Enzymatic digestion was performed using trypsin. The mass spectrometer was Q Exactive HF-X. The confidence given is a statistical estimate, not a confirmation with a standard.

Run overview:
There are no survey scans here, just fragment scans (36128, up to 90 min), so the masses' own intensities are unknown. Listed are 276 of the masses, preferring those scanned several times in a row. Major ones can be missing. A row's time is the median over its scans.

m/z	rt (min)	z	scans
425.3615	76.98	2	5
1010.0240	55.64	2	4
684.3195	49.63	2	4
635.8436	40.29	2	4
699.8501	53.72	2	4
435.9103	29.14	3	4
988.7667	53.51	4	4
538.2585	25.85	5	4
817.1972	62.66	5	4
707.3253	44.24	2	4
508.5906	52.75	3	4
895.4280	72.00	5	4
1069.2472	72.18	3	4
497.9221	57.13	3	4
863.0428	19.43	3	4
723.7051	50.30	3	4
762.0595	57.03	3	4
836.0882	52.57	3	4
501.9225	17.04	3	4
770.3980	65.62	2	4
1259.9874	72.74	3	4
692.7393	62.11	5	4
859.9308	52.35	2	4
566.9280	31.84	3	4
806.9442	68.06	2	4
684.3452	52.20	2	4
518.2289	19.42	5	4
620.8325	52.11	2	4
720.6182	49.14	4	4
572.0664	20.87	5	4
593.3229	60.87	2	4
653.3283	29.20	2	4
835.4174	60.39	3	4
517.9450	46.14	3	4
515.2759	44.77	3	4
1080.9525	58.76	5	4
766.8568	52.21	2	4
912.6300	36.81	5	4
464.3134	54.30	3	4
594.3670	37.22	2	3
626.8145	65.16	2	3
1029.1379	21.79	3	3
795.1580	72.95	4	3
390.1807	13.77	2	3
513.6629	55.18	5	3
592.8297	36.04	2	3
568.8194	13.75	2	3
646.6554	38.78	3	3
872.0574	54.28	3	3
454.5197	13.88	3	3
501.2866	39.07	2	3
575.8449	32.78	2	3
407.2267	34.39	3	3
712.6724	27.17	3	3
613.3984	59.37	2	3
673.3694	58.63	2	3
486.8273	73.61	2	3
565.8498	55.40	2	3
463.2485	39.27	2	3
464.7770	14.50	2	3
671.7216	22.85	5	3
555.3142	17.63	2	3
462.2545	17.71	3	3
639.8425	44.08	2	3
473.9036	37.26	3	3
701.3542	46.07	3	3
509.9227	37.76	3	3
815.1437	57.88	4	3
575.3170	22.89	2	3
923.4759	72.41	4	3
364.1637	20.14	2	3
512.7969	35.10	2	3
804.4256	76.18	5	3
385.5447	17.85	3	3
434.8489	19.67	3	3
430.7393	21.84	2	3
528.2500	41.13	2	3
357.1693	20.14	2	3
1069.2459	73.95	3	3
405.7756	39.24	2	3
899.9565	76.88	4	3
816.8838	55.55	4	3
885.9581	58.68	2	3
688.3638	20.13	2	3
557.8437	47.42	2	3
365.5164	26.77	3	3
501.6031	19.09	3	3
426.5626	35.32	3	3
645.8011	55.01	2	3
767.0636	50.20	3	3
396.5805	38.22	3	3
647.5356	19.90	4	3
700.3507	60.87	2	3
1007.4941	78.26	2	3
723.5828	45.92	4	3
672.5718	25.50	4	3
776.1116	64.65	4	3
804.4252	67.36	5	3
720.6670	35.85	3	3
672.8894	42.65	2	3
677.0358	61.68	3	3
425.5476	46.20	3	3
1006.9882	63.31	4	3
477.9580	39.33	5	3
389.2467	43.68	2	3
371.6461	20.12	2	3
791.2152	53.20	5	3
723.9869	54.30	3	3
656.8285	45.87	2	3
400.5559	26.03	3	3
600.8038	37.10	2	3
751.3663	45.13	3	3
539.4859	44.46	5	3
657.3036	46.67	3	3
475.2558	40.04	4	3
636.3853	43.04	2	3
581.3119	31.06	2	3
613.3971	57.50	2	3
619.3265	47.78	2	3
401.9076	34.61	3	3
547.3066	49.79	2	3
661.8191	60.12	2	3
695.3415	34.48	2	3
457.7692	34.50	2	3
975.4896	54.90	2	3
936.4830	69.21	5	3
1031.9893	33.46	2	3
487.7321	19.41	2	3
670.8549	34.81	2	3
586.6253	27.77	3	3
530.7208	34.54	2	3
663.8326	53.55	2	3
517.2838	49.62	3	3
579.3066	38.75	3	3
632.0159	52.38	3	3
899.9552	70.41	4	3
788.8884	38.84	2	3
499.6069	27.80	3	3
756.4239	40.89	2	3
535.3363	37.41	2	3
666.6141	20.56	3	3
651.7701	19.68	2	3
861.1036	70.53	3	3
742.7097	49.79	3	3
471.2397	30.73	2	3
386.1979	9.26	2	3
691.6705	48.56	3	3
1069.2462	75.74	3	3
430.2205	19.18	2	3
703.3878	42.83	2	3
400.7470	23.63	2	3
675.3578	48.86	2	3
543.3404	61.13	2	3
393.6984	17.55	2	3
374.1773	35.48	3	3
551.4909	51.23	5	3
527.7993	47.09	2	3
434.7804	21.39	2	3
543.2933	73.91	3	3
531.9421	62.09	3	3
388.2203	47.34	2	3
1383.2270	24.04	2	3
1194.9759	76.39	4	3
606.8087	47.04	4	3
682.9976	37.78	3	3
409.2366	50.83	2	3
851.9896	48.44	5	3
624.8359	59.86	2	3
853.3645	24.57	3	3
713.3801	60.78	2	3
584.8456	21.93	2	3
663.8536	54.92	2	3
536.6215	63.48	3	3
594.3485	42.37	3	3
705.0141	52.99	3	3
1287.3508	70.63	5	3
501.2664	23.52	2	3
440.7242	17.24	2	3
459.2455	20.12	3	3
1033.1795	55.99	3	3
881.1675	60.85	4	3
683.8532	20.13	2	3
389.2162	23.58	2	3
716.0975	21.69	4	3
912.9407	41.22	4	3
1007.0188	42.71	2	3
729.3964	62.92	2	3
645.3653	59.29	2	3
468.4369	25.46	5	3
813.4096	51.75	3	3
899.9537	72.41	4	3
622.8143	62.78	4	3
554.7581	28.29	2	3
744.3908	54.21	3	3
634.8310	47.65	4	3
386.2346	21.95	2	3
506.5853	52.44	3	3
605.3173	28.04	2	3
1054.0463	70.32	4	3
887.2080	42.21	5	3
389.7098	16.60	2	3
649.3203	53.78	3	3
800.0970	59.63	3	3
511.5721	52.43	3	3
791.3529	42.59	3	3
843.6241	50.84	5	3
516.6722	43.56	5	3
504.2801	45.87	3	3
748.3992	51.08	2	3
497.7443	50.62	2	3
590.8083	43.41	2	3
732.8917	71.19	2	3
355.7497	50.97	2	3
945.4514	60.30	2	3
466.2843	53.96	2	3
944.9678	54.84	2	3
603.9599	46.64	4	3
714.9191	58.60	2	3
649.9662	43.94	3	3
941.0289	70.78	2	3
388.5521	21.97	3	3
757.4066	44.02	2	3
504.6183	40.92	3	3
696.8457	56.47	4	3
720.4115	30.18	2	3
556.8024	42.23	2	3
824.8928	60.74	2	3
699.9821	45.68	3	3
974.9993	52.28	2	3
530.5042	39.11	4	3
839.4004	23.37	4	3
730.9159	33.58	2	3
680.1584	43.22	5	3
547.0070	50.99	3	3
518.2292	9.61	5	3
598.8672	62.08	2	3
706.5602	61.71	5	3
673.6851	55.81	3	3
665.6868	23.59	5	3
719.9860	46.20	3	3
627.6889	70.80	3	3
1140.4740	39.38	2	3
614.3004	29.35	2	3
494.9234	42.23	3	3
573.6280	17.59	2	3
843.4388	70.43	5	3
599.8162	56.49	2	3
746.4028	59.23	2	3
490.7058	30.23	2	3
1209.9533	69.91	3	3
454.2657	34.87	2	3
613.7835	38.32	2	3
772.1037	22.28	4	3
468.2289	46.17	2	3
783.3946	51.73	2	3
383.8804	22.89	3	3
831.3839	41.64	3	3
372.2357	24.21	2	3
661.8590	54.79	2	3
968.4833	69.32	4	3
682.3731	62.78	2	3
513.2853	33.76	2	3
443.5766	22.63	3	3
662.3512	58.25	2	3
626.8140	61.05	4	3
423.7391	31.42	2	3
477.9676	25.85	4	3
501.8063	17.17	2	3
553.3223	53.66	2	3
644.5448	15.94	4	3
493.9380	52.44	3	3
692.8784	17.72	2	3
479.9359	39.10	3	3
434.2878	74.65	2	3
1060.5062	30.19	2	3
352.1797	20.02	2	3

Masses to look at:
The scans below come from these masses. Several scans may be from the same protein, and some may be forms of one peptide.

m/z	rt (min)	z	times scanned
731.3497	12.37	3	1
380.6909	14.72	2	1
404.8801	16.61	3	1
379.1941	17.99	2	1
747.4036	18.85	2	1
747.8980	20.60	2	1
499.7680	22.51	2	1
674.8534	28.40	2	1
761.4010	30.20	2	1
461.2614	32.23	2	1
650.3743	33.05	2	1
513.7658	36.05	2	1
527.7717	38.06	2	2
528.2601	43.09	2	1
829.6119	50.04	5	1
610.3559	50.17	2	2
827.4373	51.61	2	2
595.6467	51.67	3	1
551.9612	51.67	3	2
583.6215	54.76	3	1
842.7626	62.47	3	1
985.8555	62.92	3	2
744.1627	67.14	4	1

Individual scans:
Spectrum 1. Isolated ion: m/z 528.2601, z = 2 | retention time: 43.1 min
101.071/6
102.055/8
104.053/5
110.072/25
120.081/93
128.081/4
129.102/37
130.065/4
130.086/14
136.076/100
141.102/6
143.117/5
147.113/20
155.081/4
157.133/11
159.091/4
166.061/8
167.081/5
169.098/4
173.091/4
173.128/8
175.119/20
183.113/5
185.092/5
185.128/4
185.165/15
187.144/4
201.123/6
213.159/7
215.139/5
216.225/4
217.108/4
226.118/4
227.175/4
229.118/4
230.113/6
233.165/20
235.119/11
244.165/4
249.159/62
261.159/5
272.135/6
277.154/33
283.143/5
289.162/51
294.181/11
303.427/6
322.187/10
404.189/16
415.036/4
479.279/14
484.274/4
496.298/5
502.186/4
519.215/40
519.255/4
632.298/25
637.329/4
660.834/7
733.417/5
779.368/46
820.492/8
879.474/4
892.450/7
Annotated peaks: immonium Y 136.076, immonium F 120.081, a2+ 249.159, y2+ 289.162, y6+ 779.368, y4+ 519.215, b2+ 277.154, y5+ 632.298, y1+ 175.119, internal-LF-CO 233.165, y3+ 404.189, y7+ 892.450, y2-NH3+ 272.135, internal-LN[Deamidated]-CO 201.123, internal-LF 261.159, y4-NH3+ 502.186, internal-LN[Deamidated] 229.118, precursor-H2O++ 519.255
Candidate: YLFLN[Deamidated]DNR (0.99)

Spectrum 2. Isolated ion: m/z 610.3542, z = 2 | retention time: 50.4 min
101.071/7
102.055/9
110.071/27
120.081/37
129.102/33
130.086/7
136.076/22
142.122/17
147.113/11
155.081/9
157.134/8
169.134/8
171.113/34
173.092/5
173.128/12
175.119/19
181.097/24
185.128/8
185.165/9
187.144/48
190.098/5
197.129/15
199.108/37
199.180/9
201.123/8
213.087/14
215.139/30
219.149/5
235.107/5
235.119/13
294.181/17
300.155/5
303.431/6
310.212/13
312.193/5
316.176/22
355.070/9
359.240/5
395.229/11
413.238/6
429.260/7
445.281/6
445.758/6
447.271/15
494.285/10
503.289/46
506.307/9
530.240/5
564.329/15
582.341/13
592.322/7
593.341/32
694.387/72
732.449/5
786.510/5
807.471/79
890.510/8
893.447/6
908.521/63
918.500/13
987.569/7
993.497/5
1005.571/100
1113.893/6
Annotated peaks: y9+ 1005.571, y7+ 807.471, y6+ 694.387, y8+ 908.521, a2+ 187.144, y9++ 503.289, immonium F 120.081, internal-TP 199.108, internal-TP-CO 171.113, y5+ 593.341, b2+ 215.139, internal-TP-H2O 181.097, y1+ 175.119, b3-H2O+ 294.181, b2-H2O+ 197.129, b4-H2O+ 395.229, y9-H2O++ 494.285, y4+ 506.307, internal-AL-CO 157.134, internal-AL 185.128, y8-H2O+ 890.510, y9-H2O+ 987.569, b4+ 413.238, y8-H2O++ 445.758, y3+ 359.240, internal-TPT 300.155, b3+ 312.193, internal-SF 235.107
Candidate: ITPTLTSFALR (0.99)

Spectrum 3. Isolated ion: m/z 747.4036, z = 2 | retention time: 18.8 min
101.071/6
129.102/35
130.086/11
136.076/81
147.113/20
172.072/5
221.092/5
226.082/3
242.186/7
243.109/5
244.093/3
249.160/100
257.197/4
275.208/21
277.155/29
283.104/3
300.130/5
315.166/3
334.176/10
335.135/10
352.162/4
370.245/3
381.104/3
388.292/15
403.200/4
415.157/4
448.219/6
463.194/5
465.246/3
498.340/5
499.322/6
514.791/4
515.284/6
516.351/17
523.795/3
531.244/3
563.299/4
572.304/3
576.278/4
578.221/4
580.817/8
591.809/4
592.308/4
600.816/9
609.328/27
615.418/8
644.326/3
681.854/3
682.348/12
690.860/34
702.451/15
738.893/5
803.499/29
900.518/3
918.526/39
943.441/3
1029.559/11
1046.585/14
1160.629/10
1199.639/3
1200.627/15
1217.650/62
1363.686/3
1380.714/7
Annotated peaks: a2+ 249.160, immonium Y 136.076, y11+ 1217.650, y8+ 918.526, y1-H2O+ 129.102, y12++ 690.860, b2+ 277.155, y7+ 803.499, y11++ 609.328, y2+ 275.208, y1+ 147.113, y4+ 516.351, y11-NH3+ 1200.627, y3+ 388.292, y6+ 702.451, y9+ 1046.585, y12-NH3++ 682.348, y1-NH3+ 130.086, y9-NH3+ 1029.559, internal-YGN 335.135, b3+ 334.176, y10+ 1160.629, y11-NH3++ 600.816, y10++ 580.817, y5+ 615.418, internal-LK 242.186, y12+ 1380.714, immonium Q 101.071, y4-NH3+ 499.322, y9-NH3++ 515.284, b4+ 448.219, internal-YGNQ 463.194, internal-GN 172.072, internal-YG 221.092, y4-H2O+ 498.340, precursor-NH3++ 738.893, internal-GNQ 300.130, internal-NQ 243.109, y2-H2O+ 257.197, internal-GNQD 415.157, b5+ 576.278, y9-H2O++ 514.791, internal-QLK 370.245, y8-H2O+ 900.518, y12-NH3+ 1363.686, internal-QD 244.093, internal-SVQ 315.166, y9++ 523.795, y11-H2O+ 1199.639, y10-NH3++ 572.304, y12-H2O++ 681.854
Candidate: IYGNQDTSVQLKK (0.99)

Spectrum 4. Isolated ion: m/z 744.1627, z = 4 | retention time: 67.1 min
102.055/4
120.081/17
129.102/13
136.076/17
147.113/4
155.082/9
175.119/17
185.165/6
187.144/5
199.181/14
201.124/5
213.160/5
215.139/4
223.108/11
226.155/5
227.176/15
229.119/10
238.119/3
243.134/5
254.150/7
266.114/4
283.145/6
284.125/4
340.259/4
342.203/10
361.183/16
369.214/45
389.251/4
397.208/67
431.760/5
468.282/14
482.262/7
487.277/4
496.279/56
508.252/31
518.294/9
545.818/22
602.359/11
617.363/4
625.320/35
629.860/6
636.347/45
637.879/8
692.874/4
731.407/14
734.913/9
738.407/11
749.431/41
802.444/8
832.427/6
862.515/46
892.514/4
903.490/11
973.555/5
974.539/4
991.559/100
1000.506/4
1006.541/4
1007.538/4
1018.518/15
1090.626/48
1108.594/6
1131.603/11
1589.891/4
Annotated peaks: y1+ 175.119, y9+ 1018.518, b2+ 227.176, a2+ 199.181, y6+ 731.407, y8+ 903.490, y10+ 1131.603, y4+ 518.294, y7+ 802.444, b12-H2O++ 629.860, b15+ 1589.891, y9-H2O+ 1000.506, y13++ 692.874, b3+ 340.259, y5+ 617.363, immonium E 102.055, y3+ 389.251
Candidate: LLLLDLSHNGLSALEPGVLDTANVETLR (0.90)

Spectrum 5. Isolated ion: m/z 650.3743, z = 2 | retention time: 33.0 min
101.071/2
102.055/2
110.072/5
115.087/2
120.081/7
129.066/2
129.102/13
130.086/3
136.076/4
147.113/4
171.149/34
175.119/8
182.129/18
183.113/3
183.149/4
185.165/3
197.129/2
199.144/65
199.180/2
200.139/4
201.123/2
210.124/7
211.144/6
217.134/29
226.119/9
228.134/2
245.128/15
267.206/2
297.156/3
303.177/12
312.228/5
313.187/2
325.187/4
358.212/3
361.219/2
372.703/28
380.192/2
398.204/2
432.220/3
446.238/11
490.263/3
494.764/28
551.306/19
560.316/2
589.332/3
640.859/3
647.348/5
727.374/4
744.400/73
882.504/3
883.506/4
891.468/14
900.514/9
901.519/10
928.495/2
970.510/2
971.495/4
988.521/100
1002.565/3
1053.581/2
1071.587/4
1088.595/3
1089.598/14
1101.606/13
Annotated peaks: y8+ 988.521, y6+ 744.400, b2+ 199.144, a2+ 171.149, internal-PF-CO 217.134, y8++ 494.764, y6++ 372.703, y9++ 551.306, internal-PF 245.128, y7+ 891.468, y9+ 1101.606, y2+ 303.177, y7++ 446.238, y1+ 175.119, immonium F 120.081, internal-LP 211.144, y5+ 647.348, b3+ 312.228, internal-LP-CO 183.149, y8-NH3+ 971.495, y6-NH3+ 727.374, internal-LPF 358.212, y3+ 432.220, internal-PSK 313.187, y4+ 560.316, immonium Q 101.071, immonium E 102.055, y8-H2O+ 970.510
Candidate: VVLPFPSKEQR (0.99)

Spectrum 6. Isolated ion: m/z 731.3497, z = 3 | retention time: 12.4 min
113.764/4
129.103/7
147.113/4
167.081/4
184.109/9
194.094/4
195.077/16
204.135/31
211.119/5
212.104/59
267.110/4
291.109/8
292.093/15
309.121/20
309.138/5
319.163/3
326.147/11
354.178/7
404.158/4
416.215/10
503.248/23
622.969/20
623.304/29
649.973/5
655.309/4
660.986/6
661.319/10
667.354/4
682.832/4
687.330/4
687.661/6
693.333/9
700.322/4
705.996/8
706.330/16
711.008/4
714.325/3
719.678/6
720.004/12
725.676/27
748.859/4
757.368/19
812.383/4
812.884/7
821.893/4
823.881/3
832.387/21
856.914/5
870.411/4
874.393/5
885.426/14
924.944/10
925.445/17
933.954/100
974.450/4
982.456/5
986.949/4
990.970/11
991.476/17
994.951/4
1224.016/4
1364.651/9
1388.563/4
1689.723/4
Annotated peaks: y17++ 933.954, b2+ 212.104, y2+ 204.135, y17+++ isotope 623.304, precursor-NH3+++ 725.676, y5+ 503.248, y17+++ 622.969, b3-NH3+ 309.121, y13++ 757.368, y17-NH3++ 925.445, y18++ isotope 991.476, b2-NH3+ 195.077, y16++ 885.426, b3+ 326.147, y18++ 990.970, y17-H2O++ 924.944, y18+++ isotope 661.319, y4+ 416.215, y19+++ 693.333, a2+ 184.109, internal-PGAQ 354.178, y14-NH3++ 812.884, y1-H2O+ 129.103, y18+++ 660.986, y8+ 874.393, y18-NH3++ 982.456, y15++ 856.914, y13-NH3++ 748.859, b18++ 994.951, b2-H2O+ 194.094, y12-NH3++ 700.322, y1+ 147.113, y3+ 319.163
Candidate: NPNPGAQPERKEQQDSPDGK (0.99)

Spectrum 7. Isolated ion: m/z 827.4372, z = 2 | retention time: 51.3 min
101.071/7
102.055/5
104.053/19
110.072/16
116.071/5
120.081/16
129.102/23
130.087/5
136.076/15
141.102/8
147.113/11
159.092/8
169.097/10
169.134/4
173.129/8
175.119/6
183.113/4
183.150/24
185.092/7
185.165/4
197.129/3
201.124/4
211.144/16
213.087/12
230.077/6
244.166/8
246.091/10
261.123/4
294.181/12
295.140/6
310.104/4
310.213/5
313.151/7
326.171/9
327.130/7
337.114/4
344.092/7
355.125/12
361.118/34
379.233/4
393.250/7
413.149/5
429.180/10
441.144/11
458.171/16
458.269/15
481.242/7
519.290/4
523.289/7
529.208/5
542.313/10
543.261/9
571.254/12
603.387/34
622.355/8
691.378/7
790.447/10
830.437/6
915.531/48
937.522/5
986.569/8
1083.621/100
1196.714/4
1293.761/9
Annotated peaks: y10+ 1083.621, y8+ 915.531, b3+ 361.118, y5+ 603.387, internal-PL-CO 183.150, y1-H2O+ 129.102, immonium M 104.053, b4+ 458.171, internal-PL 211.144, immonium F 120.081, y8++ 458.269, y2+ 294.181, b5+ 571.254, internal-DP 213.087, y1+ 147.113, b4-NH3+ 441.144, b2+ 246.091, y10++ 542.313, internal-PA 169.097, y12+ 1293.761, internal-DPL 326.171, a5+ 543.261, y9+ 986.569, internal-PA-CO 141.102, internal-PSQPIV 622.355, internal-PAPSQ 481.242, internal-PSQ 313.151, b3-NH3+ 344.092, internal-PS 185.092, internal-PSQPI 523.289, y3+ 393.250, internal-NDP 327.130, immonium Q 101.071, internal-ND 230.077, internal-PSQ-H2O 295.140, internal-PIV 310.213, y1-NH3+ 130.087, y11+ 1196.714, internal-PLPA 379.233
Candidate: MNDPLPAPSQPIVFK (0.99)

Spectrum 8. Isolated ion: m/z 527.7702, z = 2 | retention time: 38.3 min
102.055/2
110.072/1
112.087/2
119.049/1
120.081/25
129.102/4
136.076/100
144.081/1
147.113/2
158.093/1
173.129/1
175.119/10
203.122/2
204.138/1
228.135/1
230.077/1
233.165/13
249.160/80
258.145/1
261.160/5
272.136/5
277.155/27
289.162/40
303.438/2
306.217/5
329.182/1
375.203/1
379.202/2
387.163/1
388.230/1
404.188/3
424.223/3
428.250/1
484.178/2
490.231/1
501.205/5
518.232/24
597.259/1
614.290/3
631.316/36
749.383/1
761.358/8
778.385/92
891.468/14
Compared with scan 1, the neutral mass is about 0.98 Da lighter. Recurring here: that scan's b2+, y1+, y2+ and y3+. Moved by the same mass: that scan's y4+ to 518.232, y5+ to 631.316, y6+ to 778.385, y7+ to 891.468.
Annotated peaks: immonium Y 136.076, y6+ 778.385, a2+ 249.160, y2+ 289.162, y5+ 631.316, b2+ 277.155, immonium F 120.081, y4+ 518.232, y7+ 891.468, internal-LF-CO 233.165, y1+ 175.119, y6-NH3+ 761.358, internal-LF 261.160, y2-NH3+ 272.136, y4-NH3+ 501.205, y3+ 404.188, y5-NH3+ 614.290, b3+ 424.223, immonium R-NH3 112.087, y1-NH3+ 158.093, y3-NH3+ 387.163, internal-ND 230.077, internal-LN 228.135, internal-FLN 375.203, internal-FLND 490.231
Candidate: YLFLNDNR (0.99)

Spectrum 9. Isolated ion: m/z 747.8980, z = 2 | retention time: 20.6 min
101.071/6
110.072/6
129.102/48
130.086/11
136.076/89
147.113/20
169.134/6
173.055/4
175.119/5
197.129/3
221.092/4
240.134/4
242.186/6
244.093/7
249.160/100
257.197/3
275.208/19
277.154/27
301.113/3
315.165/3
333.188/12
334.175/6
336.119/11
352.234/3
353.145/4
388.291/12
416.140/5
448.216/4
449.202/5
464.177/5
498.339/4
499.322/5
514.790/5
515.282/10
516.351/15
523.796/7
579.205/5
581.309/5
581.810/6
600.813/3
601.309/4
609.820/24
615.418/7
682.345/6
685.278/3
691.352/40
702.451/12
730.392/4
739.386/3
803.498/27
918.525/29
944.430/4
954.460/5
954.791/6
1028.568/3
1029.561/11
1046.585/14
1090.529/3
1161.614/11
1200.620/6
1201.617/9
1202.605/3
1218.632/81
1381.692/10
Relative to scan 3, this peptide measures about 0.99 Da heavier. Recurring here: scan 3's y3+, y4+, y5+, y6+, y7+, y8+, y9+ and y9++. Shifted by that mass, divided by the ion's charge: that scan's b4+ to 449.202, y10+ to 1161.614, y10++ to 581.309, y11+ to 1218.632, y11++ to 609.820.
Annotated peaks: a2+ 249.160, immonium Y 136.076, y11+ 1218.632, y1-H2O+ 129.102, y12++ 691.352, y8+ 918.525, y7+ 803.498, b2+ 277.154, y11++ 609.820, y1+ 147.113, y2+ 275.208, y4+ 516.351, y9+ 1046.585, y6+ 702.451, y3+ 388.291, y9-NH3+ 1029.561, y10+ 1161.614, y1-NH3+ 130.086, internal-YGN[Deamidated] 336.119, y9-NH3++ 515.282, y12+ 1381.692, y9++ 523.796, internal-N[Deamidated]Q 244.093, y5+ 615.418, immonium Q 101.071, internal-LK 242.186, y12-H2O++ 682.345, b3+ 334.175, y11-H2O+ 1200.620, y10++ isotope 581.810, y10++ 581.309, b4+ 449.202, internal-YGN[Deamidated]Q 464.177, internal-GN[Deamidated]QD 416.140, y9-H2O++ 514.790, y4-NH3+ 499.322, internal-YG 221.092, y11-NH3++ 601.309, y4-H2O+ 498.339, internal-GN[Deamidated] 173.055, y9-H2O+ 1028.568, y11-H2O++ 600.813, y2-H2O+ 257.197, internal-SVQ 315.165, internal-GN[Deamidated]Q 301.113, precursor-NH3++ 739.386
Candidate: IYGN[Deamidated]QDTSVQLKK (0.99)

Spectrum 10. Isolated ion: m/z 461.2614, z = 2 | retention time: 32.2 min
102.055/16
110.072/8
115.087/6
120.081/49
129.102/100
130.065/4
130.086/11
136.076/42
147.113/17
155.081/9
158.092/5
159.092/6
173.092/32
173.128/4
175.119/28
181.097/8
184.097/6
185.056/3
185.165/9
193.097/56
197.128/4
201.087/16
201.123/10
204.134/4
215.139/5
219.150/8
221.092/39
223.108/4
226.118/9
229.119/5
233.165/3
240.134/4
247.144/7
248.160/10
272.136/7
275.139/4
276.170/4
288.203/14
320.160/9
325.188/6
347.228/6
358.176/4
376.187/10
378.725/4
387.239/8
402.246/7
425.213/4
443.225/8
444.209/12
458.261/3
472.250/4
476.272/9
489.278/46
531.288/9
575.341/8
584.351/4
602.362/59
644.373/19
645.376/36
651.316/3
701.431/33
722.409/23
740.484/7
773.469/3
Annotated peaks: y5+ 602.362, a2+ 193.097, y4+ 489.278, immonium Y 136.076, b2+ 221.092, y6+ 701.431, y1+ 175.119, b3+ 320.160, y3+ 402.246, y2-NH3+ 272.136, y1-NH3+ 158.092, y4-NH3+ 472.250, y5-H2O+ 584.351
Candidate: GYVLSLNR (0.99)

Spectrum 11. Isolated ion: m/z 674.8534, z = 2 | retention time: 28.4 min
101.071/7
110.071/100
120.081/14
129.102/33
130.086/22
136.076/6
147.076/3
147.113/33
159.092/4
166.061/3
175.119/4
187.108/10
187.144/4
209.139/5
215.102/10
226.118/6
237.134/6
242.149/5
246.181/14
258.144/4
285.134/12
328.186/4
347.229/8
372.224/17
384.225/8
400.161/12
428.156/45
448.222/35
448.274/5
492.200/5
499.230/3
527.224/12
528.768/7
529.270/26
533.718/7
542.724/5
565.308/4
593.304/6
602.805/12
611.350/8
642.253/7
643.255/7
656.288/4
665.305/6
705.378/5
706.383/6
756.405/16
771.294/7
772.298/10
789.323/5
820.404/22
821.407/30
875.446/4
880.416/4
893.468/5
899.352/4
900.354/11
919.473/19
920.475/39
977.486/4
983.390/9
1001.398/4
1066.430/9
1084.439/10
Annotated peaks: immonium H 110.071, y1-H2O+ 129.102, y1+ 147.113, y1-NH3+ 130.086, y3+ 372.224, y6+ 756.405, b2+ 215.102, a2+ 187.108, b9-H2O++ 528.768, immonium Q 101.071, b5+ 593.304, y7+ 893.468, a5+ 565.308, b8+ 977.486, b3+ 328.186, y2-NH3+ 258.144, y7-H2O+ 875.446, immonium W 159.092
Candidate: DVLQHPTWPQK (0.99)

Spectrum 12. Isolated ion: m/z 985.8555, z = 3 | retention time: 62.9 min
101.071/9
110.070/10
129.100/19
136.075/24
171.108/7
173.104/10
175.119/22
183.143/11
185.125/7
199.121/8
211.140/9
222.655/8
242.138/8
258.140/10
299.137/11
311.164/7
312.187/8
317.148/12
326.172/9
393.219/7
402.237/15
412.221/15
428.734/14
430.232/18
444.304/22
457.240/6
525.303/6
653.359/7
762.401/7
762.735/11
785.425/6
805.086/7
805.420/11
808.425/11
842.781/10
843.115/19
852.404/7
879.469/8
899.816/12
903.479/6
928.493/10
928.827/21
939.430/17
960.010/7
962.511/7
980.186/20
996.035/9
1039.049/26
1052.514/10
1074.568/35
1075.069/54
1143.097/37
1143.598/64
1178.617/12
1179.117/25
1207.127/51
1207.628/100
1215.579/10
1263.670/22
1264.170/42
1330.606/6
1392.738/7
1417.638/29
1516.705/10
Annotated peaks: y23++ isotope 1207.628, y21++ isotope 1143.598, y20++ isotope 1075.069, y23++ 1207.127, y24++ isotope 1264.170, y21++ 1143.097, y20++ 1074.568, y19++ 1039.049, y22++ isotope 1179.117, immonium Y 136.075, y24++ 1263.670, y1+ 175.119, y3+ 444.304, y27+++ isotope 928.827, precursor-NH3+++ 980.186, b5+ 430.232, b5-H2O+ 412.221, a5+ 402.237, y7++ 428.734, y22++ 1178.617, b4+ 317.148, b4-H2O+ 299.137, b9+ 808.425, y27+++ 928.493, immonium H 110.070, b10+ 879.469, y3++ 222.655, y17++ 960.010, b8-H2O+ 653.359, y6++ 393.219, y6+ 785.425, y16++ 903.479, b6-H2O+ 525.303
Candidate: ATSGLLGAHASAITAYALSLTEAPEDLRR (0.90)

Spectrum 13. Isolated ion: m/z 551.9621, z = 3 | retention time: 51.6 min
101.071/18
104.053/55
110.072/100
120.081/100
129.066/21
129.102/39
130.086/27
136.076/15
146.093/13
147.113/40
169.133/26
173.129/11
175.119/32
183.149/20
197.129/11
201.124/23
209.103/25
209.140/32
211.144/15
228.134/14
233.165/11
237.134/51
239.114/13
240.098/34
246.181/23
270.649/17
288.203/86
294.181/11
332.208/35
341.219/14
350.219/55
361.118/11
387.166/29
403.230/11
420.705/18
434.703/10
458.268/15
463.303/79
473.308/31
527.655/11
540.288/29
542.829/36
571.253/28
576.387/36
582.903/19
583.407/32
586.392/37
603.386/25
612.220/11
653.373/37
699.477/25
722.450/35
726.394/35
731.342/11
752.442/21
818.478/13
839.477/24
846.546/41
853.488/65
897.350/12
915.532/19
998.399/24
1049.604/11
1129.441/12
Same neutral mass as scan 7, in a different charge state and at about the same time. The peaks in common include scan 7's b3+, b5+, y1+, y2+, y5+, y8+ and y8++.
Annotated peaks: immonium F 120.081, immonium M 104.053, y1+ 147.113, y1-H2O+ 129.102, b5+ 571.253, y1-NH3+ 130.086, y5+ 603.386, y8+ 915.532, immonium Q 101.071, y8++ 458.268, y7+ 818.478, b3+ 361.118, y2+ 294.181, y3++ 197.129
Candidate: MNDPLPAPSQPIVFK (0.99)
Apparently also in the isolation window: HVIIIMTDGLHNMGGDPVTVIHDIR (5+), giving y1+ 175.119, b2+ 237.134, y2+ 288.203, b3+ 350.219, y3+ 403.230, b4+ 463.303, y4+ 540.288, b5+ 576.387, y5+ 653.373, y6+ 752.442, y7+ 853.488

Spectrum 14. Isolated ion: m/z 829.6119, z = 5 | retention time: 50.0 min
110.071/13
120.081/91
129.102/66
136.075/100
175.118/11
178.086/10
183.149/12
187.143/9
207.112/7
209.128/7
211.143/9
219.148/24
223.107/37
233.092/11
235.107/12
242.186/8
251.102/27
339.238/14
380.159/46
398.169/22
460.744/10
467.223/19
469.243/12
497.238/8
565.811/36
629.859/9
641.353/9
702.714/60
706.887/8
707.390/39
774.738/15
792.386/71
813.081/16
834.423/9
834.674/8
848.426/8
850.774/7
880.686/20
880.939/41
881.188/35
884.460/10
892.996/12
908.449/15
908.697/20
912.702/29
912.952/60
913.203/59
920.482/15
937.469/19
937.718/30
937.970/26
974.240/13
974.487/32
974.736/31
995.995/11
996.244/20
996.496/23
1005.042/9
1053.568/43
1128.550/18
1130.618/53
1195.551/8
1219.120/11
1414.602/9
Annotated peaks: immonium Y 136.075, immonium F 120.081, y6+ 792.386, y18+++ 702.714, y9+ 1130.618, b3-H2O+ 380.159, y18++ 1053.568, a2+ 223.107, y9++ 565.811, b2+ 251.102, b3+ 398.169, y3+ 467.223, y21+++ 813.081, y7+ 920.482, y20+++ 774.738, internal-IKP 339.238, immonium H 110.071, y15++ 892.996, internal-PI-CO 183.149, a4+ 469.243, internal-SF 235.107, y1+ 175.118, b2-H2O+ 233.092, y21++ 1219.120, y23+++ 884.460, y7++ 460.744, y16+++ 641.353, y10++ 629.859, y17++ 1005.042, internal-PI 211.143, b4+ 497.238, internal-IK 242.186, y22+++ 850.774, internal-SF-CO 207.112
Candidate: YSFVQGEYRDTFTIDTDPSHNEGIIKPIKPLDYER (0.99)

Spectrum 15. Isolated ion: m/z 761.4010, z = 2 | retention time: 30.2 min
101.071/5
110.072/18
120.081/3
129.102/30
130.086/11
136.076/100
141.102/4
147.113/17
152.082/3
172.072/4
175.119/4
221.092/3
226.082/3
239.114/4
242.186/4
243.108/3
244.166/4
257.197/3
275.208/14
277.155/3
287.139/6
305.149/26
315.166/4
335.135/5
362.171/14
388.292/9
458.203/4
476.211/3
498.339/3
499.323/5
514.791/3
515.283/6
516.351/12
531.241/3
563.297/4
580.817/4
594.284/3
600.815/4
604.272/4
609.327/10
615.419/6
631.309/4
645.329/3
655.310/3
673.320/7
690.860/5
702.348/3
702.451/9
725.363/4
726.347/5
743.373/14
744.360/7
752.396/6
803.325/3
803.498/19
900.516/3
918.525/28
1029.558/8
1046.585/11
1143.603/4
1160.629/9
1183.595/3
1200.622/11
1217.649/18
Relative to scan 3, this peptide measures about 27.99 Da heavier. The peaks in common include that scan's y7+, y8+, y9+, y10+, y10++, y11+, y11++ and y12++. Moved by the same mass: scan 3's b2+ to 305.149, b3+ to 362.171, b4+ to 476.211, b5+ to 604.272.
Annotated peaks: immonium Y 136.076, y1-H2O+ 129.102, y8+ 918.525, b2+ 305.149, y7+ 803.498, y11+ 1217.649, y1+ 147.113, b3+ 362.171, y2+ 275.208, y4+ 516.351, y9+ 1046.585, y11-NH3+ 1200.622, y1-NH3+ 130.086, y11++ 609.327, y3+ 388.292, y6+ 702.451, y10+ 1160.629, y9-NH3+ 1029.558, precursor-H2O++ 752.396, b2-H2O+ 287.139, y9-NH3++ 515.283, y5+ 615.419, internal-YGN 335.135, y12++ 690.860, y4-NH3+ 499.323, immonium Q 101.071, y10-NH3+ 1143.603, b4-H2O+ 458.203, b5+ 604.272, internal-LK 242.186, internal-GN 172.072, internal-SVQ 315.166, y10++ 580.817, y11-NH3++ 600.815, y4-H2O+ 498.339, b4+ 476.211, a2+ 277.155, y2-H2O+ 257.197, y8-H2O+ 900.516, b7-NH3+ 803.325, internal-NQ 243.108, y9-H2O++ 514.791, internal-YG 221.092
Candidate: [Formyl]-IYGNQDTSVQLKK (0.80) / something else (0.20)

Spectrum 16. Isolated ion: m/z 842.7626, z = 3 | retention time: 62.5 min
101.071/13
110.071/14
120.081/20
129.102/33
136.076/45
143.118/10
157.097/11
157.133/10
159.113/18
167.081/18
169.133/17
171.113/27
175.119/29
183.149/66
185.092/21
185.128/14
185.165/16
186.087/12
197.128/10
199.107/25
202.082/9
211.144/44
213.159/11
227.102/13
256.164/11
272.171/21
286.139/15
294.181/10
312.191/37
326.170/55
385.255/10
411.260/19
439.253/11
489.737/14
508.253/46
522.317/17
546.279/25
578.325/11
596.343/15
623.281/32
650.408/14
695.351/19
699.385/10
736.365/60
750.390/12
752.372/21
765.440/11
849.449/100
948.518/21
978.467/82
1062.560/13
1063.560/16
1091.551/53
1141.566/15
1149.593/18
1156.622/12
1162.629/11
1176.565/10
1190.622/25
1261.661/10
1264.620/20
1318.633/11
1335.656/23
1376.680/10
Annotated peaks: y7+ 849.449, b8+ 978.467, y6+ 736.365, b9+ 1091.551, y4+ 508.253, immonium Y 136.076, y5+ 623.281, y1+ 175.119, internal-VA 171.113, b10+ 1190.622, internal-PE-CO 199.107, b9++ 546.279, y12+ 1335.656, y8+ 948.518, b6+ 752.372, y11+ 1264.620, b2-NH3++ 120.081, b5+ 695.351, y10+ 1149.593, a9+ 1063.560, internal-LV-CO 185.165, internal-VAD 286.139, b8++ 489.737, internal-PE 227.102, y9+ 1062.560, y12-NH3+ 1318.633, a10+ 1162.629, internal-PELV 439.253, internal-LV 213.159, b11+ 1261.661, internal-VA-CO 143.118, b12+ 1376.680, internal-SN 202.082
Candidate: VRFYEGPELVADSNVILDTTMR picked at isotope +1 (0.99)

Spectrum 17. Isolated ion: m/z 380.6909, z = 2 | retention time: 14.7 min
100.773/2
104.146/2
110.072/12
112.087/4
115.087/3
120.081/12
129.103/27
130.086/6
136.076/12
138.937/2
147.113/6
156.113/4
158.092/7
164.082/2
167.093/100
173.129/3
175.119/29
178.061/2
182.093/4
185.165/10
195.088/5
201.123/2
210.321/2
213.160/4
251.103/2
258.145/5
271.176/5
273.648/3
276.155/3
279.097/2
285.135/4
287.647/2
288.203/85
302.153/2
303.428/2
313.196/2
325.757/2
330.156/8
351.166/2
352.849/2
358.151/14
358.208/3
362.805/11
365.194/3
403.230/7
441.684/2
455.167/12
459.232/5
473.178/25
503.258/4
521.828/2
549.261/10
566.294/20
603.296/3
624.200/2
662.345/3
Annotated peaks: y2+ 288.203, y1+ 175.119, b5+ 473.178, b4+ 358.151, b5-H2O+ 455.167, a4+ 330.156, y3+ 403.230, y1-NH3+ 158.092, y2-NH3+ 271.176, immonium R-NH3 112.087
Candidate: GGWGDIR (0.75) / something else (0.25)

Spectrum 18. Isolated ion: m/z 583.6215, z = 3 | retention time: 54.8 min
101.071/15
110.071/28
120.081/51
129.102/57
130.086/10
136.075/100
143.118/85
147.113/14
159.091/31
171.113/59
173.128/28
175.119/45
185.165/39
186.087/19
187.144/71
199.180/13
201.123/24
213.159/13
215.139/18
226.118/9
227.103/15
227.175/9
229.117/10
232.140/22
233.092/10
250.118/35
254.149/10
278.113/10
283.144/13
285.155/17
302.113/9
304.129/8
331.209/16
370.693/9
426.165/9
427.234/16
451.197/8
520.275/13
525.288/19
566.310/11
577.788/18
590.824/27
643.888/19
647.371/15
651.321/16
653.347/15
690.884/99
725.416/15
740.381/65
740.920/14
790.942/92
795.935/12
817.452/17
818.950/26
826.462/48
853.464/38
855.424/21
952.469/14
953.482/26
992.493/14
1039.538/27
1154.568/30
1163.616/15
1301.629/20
Annotated peaks: immonium Y 136.075, a2+ 143.118, y6+ 740.381, b2+ 171.113, immonium F 120.081, y1+ 175.119, y7+ 853.464, internal-NY-CO 250.118, immonium W 159.091, y9+ 1154.568, immonium H 110.071, internal-IS-CO 173.128, y8+ 1039.538, internal-IS 201.123, y2+ 232.140, y10+ 1301.629, y4+ 525.288, internal-AN 186.087, y9++ 577.788, b3+ 285.155, y10++ 651.321, y7++ 427.234, y3+ 331.209, immonium Q 101.071, y5+ 653.347, y8++ 520.275, internal-NY 278.113, internal-DW 302.113, y6++ 370.693, internal-YFD 426.165
Candidate: VANYFDWISQH[Carbamidomethyl]VGR (0.90)

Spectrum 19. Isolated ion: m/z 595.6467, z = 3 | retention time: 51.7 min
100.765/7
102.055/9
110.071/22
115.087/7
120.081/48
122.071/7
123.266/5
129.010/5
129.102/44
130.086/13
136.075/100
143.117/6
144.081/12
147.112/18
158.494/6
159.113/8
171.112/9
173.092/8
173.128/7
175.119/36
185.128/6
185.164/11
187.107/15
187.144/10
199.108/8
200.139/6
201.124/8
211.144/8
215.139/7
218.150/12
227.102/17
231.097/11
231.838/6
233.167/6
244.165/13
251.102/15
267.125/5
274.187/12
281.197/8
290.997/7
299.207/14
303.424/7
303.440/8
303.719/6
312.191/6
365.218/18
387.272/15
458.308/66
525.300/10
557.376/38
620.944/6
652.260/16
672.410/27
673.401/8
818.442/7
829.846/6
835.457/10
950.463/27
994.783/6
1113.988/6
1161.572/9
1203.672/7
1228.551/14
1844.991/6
Annotated peaks: immonium Y 136.075, y4+ 458.308, immonium F 120.081, y5+ 557.376, y1+ 175.119, b8+ 950.463, y6+ 672.410, internal-PE 227.102, internal-PEFYD 652.260, y3+ 387.272, b3+ 299.207, b10+ 1228.551, y2+ 274.187, b5+ 525.300, internal-GI 171.112, immonium E 102.055, b3-H2O+ 281.197, internal-IP 211.144, internal-PE-CO 199.108, y7-NH3+ 818.442, internal-AL 185.128, internal-GI-CO 143.117
Candidate: KGIPEFYDYDVALVR (0.99)

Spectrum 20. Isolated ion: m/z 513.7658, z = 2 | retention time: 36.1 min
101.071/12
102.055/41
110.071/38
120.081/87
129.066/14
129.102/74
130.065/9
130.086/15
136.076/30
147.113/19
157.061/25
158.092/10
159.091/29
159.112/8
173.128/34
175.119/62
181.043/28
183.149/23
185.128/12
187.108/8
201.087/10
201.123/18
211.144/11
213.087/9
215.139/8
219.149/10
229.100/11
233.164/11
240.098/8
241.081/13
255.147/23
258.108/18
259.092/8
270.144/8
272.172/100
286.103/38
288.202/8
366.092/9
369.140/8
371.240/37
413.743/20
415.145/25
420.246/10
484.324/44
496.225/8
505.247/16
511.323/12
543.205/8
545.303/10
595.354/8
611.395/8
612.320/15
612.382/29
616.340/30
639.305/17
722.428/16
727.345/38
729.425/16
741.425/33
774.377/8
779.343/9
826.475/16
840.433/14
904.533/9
Annotated peaks: y2+ 272.172, y1+ 175.119, y4+ 484.324, immonium E 102.055, b3+ 286.103, y3+ 371.240, y6+ 741.425, y5+ 612.382, b4+ 415.145, b2+ 157.061, y2-NH3+ 255.147, a3+ 258.108, precursor-NH3++ 505.247, a2+ 129.066, immonium Q 101.071, y1-NH3+ 158.092, b5+ 543.205, y5-NH3+ 595.354
Candidate: [Formyl]-GAEEQLVPR (0.90)

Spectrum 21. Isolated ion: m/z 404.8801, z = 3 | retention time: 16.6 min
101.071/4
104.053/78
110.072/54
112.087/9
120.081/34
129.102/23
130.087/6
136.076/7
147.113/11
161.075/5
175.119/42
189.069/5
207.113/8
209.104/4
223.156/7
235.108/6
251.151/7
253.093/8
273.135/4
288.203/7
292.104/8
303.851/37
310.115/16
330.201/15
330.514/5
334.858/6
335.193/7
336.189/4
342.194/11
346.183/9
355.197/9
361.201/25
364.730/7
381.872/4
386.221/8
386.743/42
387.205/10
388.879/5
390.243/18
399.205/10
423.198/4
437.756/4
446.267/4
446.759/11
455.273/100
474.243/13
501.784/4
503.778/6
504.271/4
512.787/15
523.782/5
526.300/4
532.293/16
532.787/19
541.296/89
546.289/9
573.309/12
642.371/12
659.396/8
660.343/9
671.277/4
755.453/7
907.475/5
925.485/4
Annotated peaks: y7++ 455.273, y9++ 541.296, immonium M 104.053, immonium H 110.072, y6++ 386.743, y1+ 175.119, y7+++ 303.851, y9+++ 361.201, y9-NH3++ 532.787, y9-H2O++ 532.293, internal-GDH 310.115, y5++ 330.201, y8++ 512.787, y5-NH3+ 642.371, y7-NH3++ 446.759, y8+++ 342.194, precursor-NH3+++ 399.205, immonium R-NH3 112.087, y5+ 659.396, internal-DH 253.093, internal-HL 251.151, y6-NH3+ 755.453, internal-HL-CO 223.156, y8-H2O++ 503.778, b2+ 189.069, a2+ 161.075, y8-NH3++ 504.271, y7-H2O++ 446.267, internal-GDHL 423.198
Candidate: MGDHLTNLRR (0.99)

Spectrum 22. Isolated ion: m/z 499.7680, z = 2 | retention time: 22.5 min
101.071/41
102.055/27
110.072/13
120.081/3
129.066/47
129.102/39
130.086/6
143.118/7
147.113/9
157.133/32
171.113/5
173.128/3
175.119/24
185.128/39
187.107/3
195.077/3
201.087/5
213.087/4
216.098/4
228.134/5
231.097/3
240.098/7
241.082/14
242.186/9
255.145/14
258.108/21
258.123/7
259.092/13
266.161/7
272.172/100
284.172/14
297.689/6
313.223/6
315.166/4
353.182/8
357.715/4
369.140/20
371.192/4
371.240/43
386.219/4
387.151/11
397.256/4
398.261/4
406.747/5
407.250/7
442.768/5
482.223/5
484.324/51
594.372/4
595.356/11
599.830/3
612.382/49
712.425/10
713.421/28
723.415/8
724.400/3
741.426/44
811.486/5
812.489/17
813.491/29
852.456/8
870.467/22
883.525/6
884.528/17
Relative to scan 20, this peptide measures about 28.00 Da lighter. The peaks in common include scan 20's y1+, y2+, y3+, y4+, y5+ and y6+. Moved by the same mass: scan 20's b2+ to 129.066, b3+ to 258.108, b4+ to 387.151.
Annotated peaks: y2+ 272.172, y4+ 484.324, y5+ 612.382, b2+ 129.066, y6+ 741.426, y3+ 371.240, a2+ 101.071, immonium E 102.055, y1+ 175.119, y7+ 870.467, b3+ 258.108, b4-H2O+ 369.140, y2-NH3+ 255.145, internal-EE-H2O 241.082, internal-EE 259.092, y5-NH3+ 595.356, b4+ 387.151, internal-EQL-H2O 353.182, y7-H2O+ 852.456, y6-H2O+ 723.415, b3-H2O+ 240.098, internal-AE 201.087, internal-EQL 371.192, internal-EE-CO 231.097, y6-NH3+ 724.400
Candidate: GAEEQLVPR (0.99)

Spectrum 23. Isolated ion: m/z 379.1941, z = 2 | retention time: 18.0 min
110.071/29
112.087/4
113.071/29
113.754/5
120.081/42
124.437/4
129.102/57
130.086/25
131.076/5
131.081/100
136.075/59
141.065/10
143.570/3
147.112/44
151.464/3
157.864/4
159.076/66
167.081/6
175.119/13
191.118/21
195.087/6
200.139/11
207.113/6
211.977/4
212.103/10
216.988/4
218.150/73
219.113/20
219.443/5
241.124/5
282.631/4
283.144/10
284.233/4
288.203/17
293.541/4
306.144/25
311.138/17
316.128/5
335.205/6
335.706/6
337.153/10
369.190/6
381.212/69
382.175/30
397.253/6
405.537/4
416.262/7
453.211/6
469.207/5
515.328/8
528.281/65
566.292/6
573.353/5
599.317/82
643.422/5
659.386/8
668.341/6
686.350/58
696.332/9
Annotated peaks: a2+ 131.081, y5+ 599.317, y2+ 218.150, y3+ 381.212, b2+ 159.076, y4+ 528.281, immonium Y 136.075, y6+ 686.350, y1-H2O+ 129.102, y1+ 147.112, immonium F 120.081, internal-AFY 382.175, y1-NH3+ 130.086, internal-SAF 306.144, internal-AF-CO 191.118, internal-AF 219.113, internal-FY 311.138, y2-H2O+ 200.139, b3-H2O+ 212.103, b2-H2O+ 141.065, internal-FY-CO 283.144, y6-H2O+ 668.341, internal-AFYA 453.211, internal-SAFY 469.207
Candidate: ASAFYAK (0.90)

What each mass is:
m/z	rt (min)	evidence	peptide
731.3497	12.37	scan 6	NPNPGAQPERKEQQDSPDGK
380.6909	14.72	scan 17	GGWGDIR (uncertain)
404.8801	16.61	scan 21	MGDHLTNLRR
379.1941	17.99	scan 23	ASAFYAK
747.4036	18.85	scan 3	IYGNQDTSVQLKK
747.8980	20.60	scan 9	IYGN[Deamidated]QDTSVQLKK
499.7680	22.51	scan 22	GAEEQLVPR
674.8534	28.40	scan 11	DVLQHPTWPQK
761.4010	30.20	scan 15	[Formyl]-IYGNQDTSVQLKK (uncertain)
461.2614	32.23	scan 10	GYVLSLNR
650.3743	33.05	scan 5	VVLPFPSKEQR
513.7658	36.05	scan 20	[Formyl]-GAEEQLVPR
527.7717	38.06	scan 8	YLFLNDNR
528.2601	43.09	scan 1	YLFLN[Deamidated]DNR
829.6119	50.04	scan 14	YSFVQGEYRDTFTIDTDPSHNEGIIKPIKPLDYER
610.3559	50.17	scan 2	ITPTLTSFALR
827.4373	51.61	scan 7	MNDPLPAPSQPIVFK
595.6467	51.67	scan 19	KGIPEFYDYDVALVR
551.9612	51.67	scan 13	MNDPLPAPSQPIVFK
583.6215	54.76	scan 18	VANYFDWISQH[Carbamidomethyl]VGR
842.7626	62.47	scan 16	VRFYEGPELVADSNVILDTTMR picked at isotope +1
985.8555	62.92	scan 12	ATSGLLGAHASAITAYALSLTEAPEDLRR
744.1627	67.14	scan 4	LLLLDLSHNGLSALEPGVLDTANVETLR